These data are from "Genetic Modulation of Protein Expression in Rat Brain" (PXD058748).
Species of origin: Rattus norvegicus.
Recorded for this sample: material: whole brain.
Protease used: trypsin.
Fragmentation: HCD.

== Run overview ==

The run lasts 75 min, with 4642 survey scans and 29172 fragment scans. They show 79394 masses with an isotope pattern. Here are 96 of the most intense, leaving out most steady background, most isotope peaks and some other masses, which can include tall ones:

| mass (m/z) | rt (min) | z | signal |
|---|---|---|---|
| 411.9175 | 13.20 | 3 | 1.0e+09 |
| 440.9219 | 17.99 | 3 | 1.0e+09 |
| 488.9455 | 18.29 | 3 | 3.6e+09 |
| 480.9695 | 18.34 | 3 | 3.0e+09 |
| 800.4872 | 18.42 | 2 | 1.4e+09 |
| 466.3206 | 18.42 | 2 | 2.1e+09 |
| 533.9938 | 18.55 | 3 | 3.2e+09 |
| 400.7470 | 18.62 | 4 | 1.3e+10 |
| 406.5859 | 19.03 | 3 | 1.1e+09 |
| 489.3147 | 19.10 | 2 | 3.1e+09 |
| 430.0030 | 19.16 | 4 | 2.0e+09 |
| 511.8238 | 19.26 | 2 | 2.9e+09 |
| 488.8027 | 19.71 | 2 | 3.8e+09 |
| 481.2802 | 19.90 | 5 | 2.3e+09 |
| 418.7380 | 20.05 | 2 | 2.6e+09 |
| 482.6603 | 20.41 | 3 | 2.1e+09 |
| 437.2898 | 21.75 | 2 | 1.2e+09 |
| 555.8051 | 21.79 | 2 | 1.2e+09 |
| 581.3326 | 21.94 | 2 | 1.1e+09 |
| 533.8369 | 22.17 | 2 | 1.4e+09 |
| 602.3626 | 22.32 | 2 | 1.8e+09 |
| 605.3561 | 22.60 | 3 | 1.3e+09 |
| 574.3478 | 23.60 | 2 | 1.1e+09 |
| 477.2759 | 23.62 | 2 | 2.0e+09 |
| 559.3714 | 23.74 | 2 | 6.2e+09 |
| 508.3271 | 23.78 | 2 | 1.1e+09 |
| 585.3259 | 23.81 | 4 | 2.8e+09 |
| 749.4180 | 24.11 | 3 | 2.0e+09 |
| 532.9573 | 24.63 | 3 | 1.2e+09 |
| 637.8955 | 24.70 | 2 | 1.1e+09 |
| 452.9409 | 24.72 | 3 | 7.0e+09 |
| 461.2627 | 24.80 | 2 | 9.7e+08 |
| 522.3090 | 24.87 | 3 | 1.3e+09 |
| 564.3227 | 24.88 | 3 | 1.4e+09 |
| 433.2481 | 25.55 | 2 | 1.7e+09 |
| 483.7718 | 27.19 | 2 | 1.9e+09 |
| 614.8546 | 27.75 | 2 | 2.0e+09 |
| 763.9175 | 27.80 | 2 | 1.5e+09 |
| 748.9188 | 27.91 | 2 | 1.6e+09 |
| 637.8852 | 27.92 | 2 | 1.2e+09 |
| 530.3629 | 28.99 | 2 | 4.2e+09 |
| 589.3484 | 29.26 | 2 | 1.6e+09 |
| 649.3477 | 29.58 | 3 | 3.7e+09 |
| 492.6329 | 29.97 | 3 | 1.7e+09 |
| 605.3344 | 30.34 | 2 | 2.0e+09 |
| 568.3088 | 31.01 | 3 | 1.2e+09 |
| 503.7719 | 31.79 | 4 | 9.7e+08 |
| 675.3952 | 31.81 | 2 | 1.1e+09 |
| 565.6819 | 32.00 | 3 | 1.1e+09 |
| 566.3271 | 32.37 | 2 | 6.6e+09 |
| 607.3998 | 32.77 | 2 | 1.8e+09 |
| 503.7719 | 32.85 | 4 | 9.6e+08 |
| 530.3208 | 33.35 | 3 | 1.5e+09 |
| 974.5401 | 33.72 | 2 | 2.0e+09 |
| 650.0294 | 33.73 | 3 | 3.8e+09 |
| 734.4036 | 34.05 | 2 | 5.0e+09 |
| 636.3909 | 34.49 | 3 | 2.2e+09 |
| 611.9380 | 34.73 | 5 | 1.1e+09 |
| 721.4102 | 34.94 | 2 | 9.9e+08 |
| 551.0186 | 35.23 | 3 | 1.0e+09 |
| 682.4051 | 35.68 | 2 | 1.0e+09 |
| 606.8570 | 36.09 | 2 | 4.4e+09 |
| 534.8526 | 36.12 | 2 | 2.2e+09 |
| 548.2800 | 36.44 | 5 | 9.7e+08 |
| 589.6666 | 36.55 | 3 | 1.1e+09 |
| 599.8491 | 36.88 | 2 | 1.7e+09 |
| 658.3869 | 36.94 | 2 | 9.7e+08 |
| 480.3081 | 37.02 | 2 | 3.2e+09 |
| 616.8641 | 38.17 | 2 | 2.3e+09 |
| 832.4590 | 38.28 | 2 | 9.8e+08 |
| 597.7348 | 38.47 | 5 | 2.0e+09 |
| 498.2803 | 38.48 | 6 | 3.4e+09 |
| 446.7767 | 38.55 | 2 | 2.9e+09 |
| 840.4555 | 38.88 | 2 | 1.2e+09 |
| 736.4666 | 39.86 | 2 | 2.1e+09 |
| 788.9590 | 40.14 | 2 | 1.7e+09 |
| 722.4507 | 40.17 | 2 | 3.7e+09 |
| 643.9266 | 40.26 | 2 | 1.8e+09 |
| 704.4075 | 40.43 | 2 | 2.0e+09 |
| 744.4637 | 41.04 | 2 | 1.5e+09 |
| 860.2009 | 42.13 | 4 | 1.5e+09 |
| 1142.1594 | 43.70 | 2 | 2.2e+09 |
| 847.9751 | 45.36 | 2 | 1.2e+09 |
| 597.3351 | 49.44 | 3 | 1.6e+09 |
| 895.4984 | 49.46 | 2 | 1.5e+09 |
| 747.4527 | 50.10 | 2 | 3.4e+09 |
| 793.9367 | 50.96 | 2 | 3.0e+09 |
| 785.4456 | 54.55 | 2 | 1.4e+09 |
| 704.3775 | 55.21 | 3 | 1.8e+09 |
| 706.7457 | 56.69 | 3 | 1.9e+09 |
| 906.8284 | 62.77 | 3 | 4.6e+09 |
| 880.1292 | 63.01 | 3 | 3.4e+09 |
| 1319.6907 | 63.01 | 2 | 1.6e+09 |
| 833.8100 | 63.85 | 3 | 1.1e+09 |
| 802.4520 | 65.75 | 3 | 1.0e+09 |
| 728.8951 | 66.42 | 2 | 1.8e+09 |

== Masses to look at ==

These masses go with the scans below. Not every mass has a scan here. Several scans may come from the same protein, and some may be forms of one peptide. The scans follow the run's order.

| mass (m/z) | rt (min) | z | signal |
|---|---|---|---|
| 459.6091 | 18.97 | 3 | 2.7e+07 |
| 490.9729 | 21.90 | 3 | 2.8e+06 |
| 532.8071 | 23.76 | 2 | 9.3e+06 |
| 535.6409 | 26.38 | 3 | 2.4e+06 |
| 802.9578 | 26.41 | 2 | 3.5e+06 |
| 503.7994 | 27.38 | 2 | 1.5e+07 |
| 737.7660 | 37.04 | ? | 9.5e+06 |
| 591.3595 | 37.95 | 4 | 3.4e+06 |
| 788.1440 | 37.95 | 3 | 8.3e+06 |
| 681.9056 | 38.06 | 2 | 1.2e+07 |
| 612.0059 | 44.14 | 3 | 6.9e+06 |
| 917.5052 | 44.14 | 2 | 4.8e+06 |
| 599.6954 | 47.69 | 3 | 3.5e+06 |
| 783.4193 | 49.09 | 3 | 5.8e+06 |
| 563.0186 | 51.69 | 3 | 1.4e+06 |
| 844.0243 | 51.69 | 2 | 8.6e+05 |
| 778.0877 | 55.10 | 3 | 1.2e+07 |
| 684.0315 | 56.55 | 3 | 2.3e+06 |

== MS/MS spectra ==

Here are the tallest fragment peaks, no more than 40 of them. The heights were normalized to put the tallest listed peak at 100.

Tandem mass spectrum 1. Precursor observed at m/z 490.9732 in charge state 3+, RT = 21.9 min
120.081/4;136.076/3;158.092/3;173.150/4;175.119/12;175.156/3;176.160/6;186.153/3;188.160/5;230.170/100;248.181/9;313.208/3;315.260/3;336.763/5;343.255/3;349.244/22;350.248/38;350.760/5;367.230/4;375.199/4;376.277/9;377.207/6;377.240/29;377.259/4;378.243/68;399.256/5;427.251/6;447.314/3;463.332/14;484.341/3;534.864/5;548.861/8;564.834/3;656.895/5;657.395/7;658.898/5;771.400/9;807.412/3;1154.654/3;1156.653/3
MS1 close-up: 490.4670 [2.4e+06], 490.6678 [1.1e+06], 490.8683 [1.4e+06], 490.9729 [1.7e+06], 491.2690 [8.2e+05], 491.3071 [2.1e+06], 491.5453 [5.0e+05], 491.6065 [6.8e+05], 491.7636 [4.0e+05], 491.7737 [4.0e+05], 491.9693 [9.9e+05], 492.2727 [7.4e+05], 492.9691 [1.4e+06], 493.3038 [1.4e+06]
Interpretation: (tmt)-LK(tmt)PLGEAER
How sure: 0.90
Could also be: none
Protein: Neurolysin, mitochondrial (Nln, P42676)
Assignments:
175.12: y1
375.20: y3
771.40: y7
564.83: y8^2+
343.26: b1
350.76: b2^2+
484.34: b5^2+
548.86: b6^2+
158.09: y1-17
447.31: b4-17^2+
315.26: a1
230.17: tag ion

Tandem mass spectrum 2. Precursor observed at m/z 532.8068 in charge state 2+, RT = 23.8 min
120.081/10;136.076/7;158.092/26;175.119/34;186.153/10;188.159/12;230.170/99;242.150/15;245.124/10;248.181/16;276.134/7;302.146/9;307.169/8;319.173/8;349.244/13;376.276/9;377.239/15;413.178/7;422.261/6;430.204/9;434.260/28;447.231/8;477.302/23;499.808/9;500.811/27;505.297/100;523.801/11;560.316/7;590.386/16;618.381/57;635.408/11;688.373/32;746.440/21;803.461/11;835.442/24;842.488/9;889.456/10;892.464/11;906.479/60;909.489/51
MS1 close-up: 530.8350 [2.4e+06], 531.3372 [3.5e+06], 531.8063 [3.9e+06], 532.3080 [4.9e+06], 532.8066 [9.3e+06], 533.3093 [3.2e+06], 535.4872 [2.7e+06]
Interpretation: (tmt)-FGALQGSR
How sure: 0.99
Could also be: none
Protein: Pyruvate dehydrogenase phosphatase regulatory subunit, mitochondrial (Pdpr, A0A8I5ZQQ3)
Assignments:
175.12: y1
319.17: y3
447.23: y4
560.32: y5
688.37: y7
377.24: b1
434.26: b2
505.30: b3
618.38: b4
746.44: b5
803.46: b6
158.09: y1-17
245.12: y2-17
302.15: y3-17
430.20: y4-17
349.24: a1
477.30: a3
590.39: a4
523.80: precursor-18^2+
242.15: int. LQ
120.08: imm. F
230.17: tag ion

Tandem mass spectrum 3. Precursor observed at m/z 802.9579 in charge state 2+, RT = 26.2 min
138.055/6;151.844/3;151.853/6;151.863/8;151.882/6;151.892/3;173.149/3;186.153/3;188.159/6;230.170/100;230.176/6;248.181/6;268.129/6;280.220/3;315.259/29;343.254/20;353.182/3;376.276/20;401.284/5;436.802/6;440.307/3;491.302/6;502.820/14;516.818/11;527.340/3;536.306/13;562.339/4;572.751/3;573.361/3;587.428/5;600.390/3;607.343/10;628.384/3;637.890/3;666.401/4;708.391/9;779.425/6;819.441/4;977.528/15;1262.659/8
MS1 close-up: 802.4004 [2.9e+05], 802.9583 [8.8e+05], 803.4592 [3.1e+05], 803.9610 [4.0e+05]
Interpretation: (tmt)-LPSTPTATAC(cam)K(tmt)
How sure: 0.99
Could also be: none
Protein: La ribonucleoprotein 4B (Larp4b, A0A8I6AUI4)
Assignments:
376.28: y1
536.31: y2
607.34: y3
708.39: y4
779.43: y5
977.53: y7
1262.66: y10
343.25: b1
440.31: b2
527.34: b3
628.38: b4
315.26: a1
600.39: a4
230.17: tag ion

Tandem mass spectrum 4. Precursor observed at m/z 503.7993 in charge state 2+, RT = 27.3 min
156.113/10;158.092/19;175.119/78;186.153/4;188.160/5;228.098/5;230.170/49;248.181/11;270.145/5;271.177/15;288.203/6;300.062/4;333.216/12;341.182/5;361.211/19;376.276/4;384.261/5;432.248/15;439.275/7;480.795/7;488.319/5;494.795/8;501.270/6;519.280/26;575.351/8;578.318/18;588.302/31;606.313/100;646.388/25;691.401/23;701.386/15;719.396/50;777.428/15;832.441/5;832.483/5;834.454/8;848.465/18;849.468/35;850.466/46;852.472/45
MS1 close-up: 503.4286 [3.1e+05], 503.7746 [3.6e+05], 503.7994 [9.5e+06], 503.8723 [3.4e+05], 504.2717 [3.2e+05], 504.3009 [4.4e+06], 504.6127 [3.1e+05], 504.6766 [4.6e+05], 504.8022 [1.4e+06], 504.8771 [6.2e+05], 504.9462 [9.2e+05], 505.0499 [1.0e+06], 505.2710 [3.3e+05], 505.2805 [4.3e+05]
Interpretation: (tmt)-MASSLLR
How sure: 0.99
Could also be: none
Protein: Carboxylic ester hydrolase (Ces1c, D3ZGK7)
Assignments:
175.12: y1
288.20: y2
488.32: y4
575.35: y5
646.39: y6
361.21: b1
432.25: b2
519.28: b3
606.31: b4
719.40: b5
832.48: b6
158.09: y1-17
271.18: y2-17
384.26: y3-17
501.27: b3-18
588.30: b4-18
701.39: b5-18
333.22: a1
578.32: a4
691.40: a5
494.80: precursor-18^2+
230.17: tag ion

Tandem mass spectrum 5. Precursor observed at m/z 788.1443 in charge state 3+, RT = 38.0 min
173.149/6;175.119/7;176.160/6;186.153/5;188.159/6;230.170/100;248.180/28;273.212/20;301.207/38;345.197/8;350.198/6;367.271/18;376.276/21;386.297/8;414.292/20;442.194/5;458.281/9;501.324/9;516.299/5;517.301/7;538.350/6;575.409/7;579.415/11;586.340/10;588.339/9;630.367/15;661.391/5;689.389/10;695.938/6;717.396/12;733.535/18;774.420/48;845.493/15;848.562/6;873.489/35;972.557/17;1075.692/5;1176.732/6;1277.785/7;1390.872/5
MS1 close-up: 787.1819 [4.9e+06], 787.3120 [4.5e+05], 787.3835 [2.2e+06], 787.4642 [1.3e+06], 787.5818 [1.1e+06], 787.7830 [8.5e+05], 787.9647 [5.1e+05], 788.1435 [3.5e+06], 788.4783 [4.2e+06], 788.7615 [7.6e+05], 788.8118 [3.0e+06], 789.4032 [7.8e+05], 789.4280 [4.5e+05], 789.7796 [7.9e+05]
Interpretation: (tmt)-AISESGVVLTTNLDK(tmt)K(tmt)
How sure: 0.99
Could also be: none
Protein: Carboxylic ester hydrolase (Ces1c, D3ZGK7)
Assignments:
376.28: y1
733.54: y2
367.27: y2^2+
848.56: y3
1075.69: y5
538.35: y5^2+
1176.73: y6
1277.79: y7
1390.87: y8
695.94: y8^2+
301.21: b1
414.29: b2
501.32: b3
630.37: b4
717.40: b5
774.42: b6
873.49: b7
972.56: b8
273.21: a1
386.30: a2
845.49: a7
230.17: tag ion

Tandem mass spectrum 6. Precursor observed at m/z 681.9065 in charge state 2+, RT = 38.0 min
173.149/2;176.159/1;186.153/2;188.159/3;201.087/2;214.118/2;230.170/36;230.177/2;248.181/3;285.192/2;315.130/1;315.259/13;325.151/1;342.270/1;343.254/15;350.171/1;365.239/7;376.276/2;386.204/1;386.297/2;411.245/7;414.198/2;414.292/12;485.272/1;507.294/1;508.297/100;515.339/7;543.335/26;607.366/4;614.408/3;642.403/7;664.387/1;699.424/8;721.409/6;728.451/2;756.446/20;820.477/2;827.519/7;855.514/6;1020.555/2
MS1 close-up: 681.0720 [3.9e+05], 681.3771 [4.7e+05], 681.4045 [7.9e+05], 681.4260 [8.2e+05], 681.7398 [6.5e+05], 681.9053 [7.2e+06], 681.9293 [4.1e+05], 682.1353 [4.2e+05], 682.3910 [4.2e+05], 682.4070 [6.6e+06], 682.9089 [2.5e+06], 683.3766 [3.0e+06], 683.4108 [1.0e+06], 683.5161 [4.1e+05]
Interpretation: (tmt)-LEGIGGRYLR
How sure: 0.50
Could also be: none
Protein: Polyprenol dehydrogenase (Dhrsx, A0A8J8YGQ6), if the peptide is right
Assignments:
607.37: y4
664.39: y5
721.41: y6
1020.56: y9
343.25: b1
642.40: b4
699.42: b5
756.45: b6
315.26: a1
614.41: a4
728.45: a6
230.17: tag ion

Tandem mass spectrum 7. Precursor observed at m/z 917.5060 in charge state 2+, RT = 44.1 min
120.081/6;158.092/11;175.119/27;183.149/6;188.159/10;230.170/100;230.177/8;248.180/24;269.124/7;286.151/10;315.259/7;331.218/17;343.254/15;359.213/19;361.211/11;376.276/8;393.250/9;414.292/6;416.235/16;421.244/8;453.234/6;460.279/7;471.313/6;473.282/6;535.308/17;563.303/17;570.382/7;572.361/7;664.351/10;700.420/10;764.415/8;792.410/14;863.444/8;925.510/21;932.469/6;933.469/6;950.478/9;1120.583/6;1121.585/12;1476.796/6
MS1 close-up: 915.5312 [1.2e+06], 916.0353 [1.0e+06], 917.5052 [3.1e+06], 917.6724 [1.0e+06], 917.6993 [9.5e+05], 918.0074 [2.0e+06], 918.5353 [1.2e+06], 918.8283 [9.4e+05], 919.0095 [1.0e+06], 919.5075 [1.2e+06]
Interpretation: (tmt)-EGFTQASLGLLANQR
How sure: 0.99
Could also be: none
Protein: Syndetin (Vps50, F1LSG8)
Assignments:
175.12: y1
359.21: b1
416.24: b2
563.30: b3
664.35: b4
792.41: b5
863.44: b6
950.48: b7
1120.58: b9
158.09: y1-17
286.15: y2-17
932.47: b7-18
331.22: a1
535.31: a3
764.42: a5
120.08: imm. F
230.17: tag ion
933.47: b7-18 isotope

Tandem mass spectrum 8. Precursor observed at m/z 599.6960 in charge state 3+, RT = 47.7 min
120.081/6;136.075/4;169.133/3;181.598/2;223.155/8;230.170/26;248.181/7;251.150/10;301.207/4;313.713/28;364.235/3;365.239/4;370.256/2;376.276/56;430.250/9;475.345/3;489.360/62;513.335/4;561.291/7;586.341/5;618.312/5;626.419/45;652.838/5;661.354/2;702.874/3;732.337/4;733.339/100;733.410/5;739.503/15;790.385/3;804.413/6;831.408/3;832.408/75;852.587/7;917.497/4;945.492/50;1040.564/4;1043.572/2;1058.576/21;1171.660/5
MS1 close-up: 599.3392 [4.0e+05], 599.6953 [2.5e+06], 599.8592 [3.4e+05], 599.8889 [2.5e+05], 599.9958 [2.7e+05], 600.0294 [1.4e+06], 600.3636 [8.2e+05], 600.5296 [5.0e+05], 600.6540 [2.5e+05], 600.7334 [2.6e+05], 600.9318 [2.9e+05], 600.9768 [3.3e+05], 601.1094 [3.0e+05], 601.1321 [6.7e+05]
Interpretation: (tmt)-AEMGDVILIHLK(tmt)
How sure: 0.99
Could also be: none
Protein: Hephaestin (Heph, Q920H8)
Assignments:
376.28: y1
489.36: y2
626.42: y3
313.71: y3^2+
739.50: y4
370.26: y4^2+
852.59: y5
301.21: b1
430.25: b2
561.29: b3
618.31: b4
733.34: b5
832.41: b6
945.49: b7
1058.58: b8
1171.66: b9
1040.56: b8-18
804.41: a6
917.50: a7
223.16: int. IH-28
251.15: int. IH
364.24: int. LIH
230.17: tag ion

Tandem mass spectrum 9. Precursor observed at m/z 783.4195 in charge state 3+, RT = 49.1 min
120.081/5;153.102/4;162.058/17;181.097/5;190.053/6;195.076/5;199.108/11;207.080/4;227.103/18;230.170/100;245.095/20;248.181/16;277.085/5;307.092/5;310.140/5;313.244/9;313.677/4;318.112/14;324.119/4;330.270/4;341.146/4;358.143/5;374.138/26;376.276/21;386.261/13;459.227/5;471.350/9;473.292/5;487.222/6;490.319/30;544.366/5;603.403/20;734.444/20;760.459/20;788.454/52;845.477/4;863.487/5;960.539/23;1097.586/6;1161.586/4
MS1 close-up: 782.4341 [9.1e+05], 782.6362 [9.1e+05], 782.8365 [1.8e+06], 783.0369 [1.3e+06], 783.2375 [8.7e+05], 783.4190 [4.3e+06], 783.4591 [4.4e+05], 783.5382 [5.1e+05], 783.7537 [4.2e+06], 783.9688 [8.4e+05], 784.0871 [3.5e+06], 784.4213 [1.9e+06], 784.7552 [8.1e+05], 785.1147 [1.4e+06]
Interpretation: (ac)-M(ox)QLK(tmt)PM(ox)EINPEMLNK(tmt)
How sure: 0.99
Could also be: none
Protein: Ubiquitin carboxyl-terminal hydrolase isozyme L1 (Uchl1, Q00981)
Assignments:
376.28: y1
490.32: y2
603.40: y3
734.44: y4
863.49: y5
960.54: y6
190.05: b1
318.11: b2
788.45: b4
1161.59: b7
473.29: y2-17
845.48: y5-18
1097.59: b7-64
162.06: a1
760.46: a4
199.11: int. PE-28
227.10: int. PE
245.10: int. PM(ox)
277.09: int. M(ox)E
341.15: int. NPE
358.14: int. PEM
374.14: int. PM(ox)E
471.35: int. LK(tmt)
487.22: int. PM(ox)EI
230.17: tag ion

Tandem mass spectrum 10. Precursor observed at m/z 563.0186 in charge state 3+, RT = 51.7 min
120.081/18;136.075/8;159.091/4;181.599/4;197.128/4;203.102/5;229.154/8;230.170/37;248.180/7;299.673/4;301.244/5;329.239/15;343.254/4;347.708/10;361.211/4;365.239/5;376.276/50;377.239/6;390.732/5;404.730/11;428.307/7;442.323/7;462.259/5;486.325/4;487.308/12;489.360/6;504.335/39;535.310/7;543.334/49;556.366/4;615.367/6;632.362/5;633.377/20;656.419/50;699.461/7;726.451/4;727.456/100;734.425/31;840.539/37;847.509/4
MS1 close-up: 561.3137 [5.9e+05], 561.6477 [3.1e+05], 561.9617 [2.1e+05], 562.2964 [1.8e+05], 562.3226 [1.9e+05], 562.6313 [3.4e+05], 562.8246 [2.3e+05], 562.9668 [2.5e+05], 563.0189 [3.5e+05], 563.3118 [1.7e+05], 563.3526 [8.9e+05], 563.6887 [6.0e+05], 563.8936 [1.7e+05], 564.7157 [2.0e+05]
Interpretation: (tmt)-VVDLALLTEQK(tmt)
How sure: 0.99
Could also be: none
Protein: Family with sequence similarity 193, member A (Fam193a, D3ZIG8)
Assignments:
376.28: y1
504.34: y2
633.38: y3
734.43: y4
847.51: y5
329.24: b1
428.31: b2
543.33: b3
656.42: b4
727.46: b5
840.54: b6
486.33: y2-18
487.31: y2-17
615.37: y3-18
301.24: a1
699.46: a5
230.17: tag ion

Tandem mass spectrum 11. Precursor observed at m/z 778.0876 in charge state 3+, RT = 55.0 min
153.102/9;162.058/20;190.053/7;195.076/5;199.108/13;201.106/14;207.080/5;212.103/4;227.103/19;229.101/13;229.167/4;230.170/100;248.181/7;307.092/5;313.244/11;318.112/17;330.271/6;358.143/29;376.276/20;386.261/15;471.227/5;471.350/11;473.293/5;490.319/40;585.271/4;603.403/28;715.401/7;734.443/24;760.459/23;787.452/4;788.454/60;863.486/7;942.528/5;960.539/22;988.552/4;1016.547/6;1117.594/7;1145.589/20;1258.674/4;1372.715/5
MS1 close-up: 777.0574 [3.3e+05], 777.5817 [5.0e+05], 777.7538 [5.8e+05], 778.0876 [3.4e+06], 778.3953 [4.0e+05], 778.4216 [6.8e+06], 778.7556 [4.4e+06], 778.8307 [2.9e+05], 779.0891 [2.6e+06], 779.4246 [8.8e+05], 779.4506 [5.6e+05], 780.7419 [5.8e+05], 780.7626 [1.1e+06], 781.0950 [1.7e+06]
Compared with scan 9, this peptide measures about 16.00 Da lighter. Recurring here: scan 9's b2, b4, y1, y2, y3, y4, y5 and y6. Shifted by that mass: that scan's b7 to 1145.59.
Interpretation: (ac)-M(ox)QLK(tmt)PMEINPEMLNK(tmt)
How sure: 0.99
Could also be: none
Protein: Ubiquitin carboxyl-terminal hydrolase isozyme L1 (Uchl1, Q00981)
Assignments:
376.28: y1
490.32: y2
603.40: y3
734.44: y4
863.49: y5
960.54: y6
190.05: b1
318.11: b2
788.45: b4
1016.55: b6
1145.59: b7
1258.67: b8
1372.72: b9
473.29: y2-17
942.53: y6-18
162.06: a1
760.46: a4
988.55: a6
1117.59: a7
199.11: int. PE-28
201.11: int. PM-28
212.10: int. NP
227.10: int. PE
229.10: int. PM
358.14: int. PME
471.23: int. PMEI
471.35: int. LK(tmt)
585.27: int. PMEIN
715.40: int. K(tmt)PME
230.17: tag ion

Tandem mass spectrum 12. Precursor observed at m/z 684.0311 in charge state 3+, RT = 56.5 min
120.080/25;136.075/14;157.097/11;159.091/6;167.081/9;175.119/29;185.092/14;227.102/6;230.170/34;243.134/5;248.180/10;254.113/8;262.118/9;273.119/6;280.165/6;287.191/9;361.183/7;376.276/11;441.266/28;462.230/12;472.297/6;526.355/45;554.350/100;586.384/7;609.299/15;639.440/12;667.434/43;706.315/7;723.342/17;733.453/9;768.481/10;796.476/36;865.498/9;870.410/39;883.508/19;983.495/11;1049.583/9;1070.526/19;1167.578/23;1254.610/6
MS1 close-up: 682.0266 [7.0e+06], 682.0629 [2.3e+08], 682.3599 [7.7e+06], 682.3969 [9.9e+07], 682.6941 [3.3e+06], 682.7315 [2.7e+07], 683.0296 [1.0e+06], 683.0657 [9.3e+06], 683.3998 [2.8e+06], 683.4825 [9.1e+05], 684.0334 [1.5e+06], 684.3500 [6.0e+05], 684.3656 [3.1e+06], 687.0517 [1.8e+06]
Interpretation: (tmt)-GPGLLESPSIFNFTADR
How sure: 0.99
Could also be: none
Protein: La ribonucleoprotein 4B (Larp4b, A0A8I6AUI4)
Assignments:
175.12: y1
361.18: y3
462.23: y4
609.30: y5
723.34: y6
870.41: y7
983.50: y8
1070.53: y9
1167.58: y10
1254.61: y11
287.19: b1
441.27: b3
554.35: b4
667.43: b5
796.48: b6
883.51: b7
273.12: y2-17
706.32: y6-17
865.50: b7-18
1049.58: b9-18
526.36: a4
639.44: a5
768.48: a6
157.10: int. SP-28
167.08: int. SP-18
185.09: int. SP
243.13: int. LE
262.12: int. FN
120.08: imm. F
230.17: tag ion

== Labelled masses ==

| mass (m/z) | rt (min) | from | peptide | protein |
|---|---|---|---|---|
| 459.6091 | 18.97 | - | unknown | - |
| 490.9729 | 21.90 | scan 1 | (tmt)-LK(tmt)PLGEAER | Nln |
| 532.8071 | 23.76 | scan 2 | (tmt)-FGALQGSR | Pdpr |
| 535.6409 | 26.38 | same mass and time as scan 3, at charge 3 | (tmt)-LPSTPTATAC(cam)K(tmt) | Larp4b |
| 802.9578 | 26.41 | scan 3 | (tmt)-LPSTPTATAC(cam)K(tmt) | Larp4b |
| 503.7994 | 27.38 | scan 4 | (tmt)-MASSLLR | Ces1c |
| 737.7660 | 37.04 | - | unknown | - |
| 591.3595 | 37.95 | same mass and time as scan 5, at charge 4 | (tmt)-AISESGVVLTTNLDK(tmt)K(tmt) | Ces1c |
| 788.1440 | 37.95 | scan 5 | (tmt)-AISESGVVLTTNLDK(tmt)K(tmt) | Ces1c |
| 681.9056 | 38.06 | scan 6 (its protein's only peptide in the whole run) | (tmt)-LEGIGGRYLR (uncertain) | Dhrsx, if the peptide is right (rests on one peptide) |
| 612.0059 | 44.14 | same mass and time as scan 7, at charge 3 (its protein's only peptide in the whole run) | (tmt)-EGFTQASLGLLANQR | Vps50 (rests on one peptide) |
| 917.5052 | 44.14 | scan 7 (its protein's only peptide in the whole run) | (tmt)-EGFTQASLGLLANQR | Vps50 (rests on one peptide) |
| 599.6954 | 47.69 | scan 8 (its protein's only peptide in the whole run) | (tmt)-AEMGDVILIHLK(tmt) | Heph (rests on one peptide) |
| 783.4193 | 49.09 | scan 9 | (ac)-M(ox)QLK(tmt)PM(ox)EINPEMLNK(tmt) | Uchl1 |
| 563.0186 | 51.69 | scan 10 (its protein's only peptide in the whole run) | (tmt)-VVDLALLTEQK(tmt) | Fam193a (rests on one peptide) |
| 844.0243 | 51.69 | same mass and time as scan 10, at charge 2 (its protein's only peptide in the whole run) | (tmt)-VVDLALLTEQK(tmt) | Fam193a (rests on one peptide) |
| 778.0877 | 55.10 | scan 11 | (ac)-M(ox)QLK(tmt)PMEINPEMLNK(tmt) | Uchl1 |
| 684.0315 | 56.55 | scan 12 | (tmt)-GPGLLESPSIFNFTADR | Larp4b |

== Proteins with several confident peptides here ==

- Scans 3 and 12: 2 peptides of La ribonucleoprotein 4B (Larp4b, A0A8I6AUI4). These scans cover residues 1402-1418 and 1598-1608 of its 1712 residues.
- Scans 4 and 5: 2 peptides of Carboxylic ester hydrolase (Ces1c, D3ZGK7). These scans cover residues 278-293 and 397-403 of its 584 residues.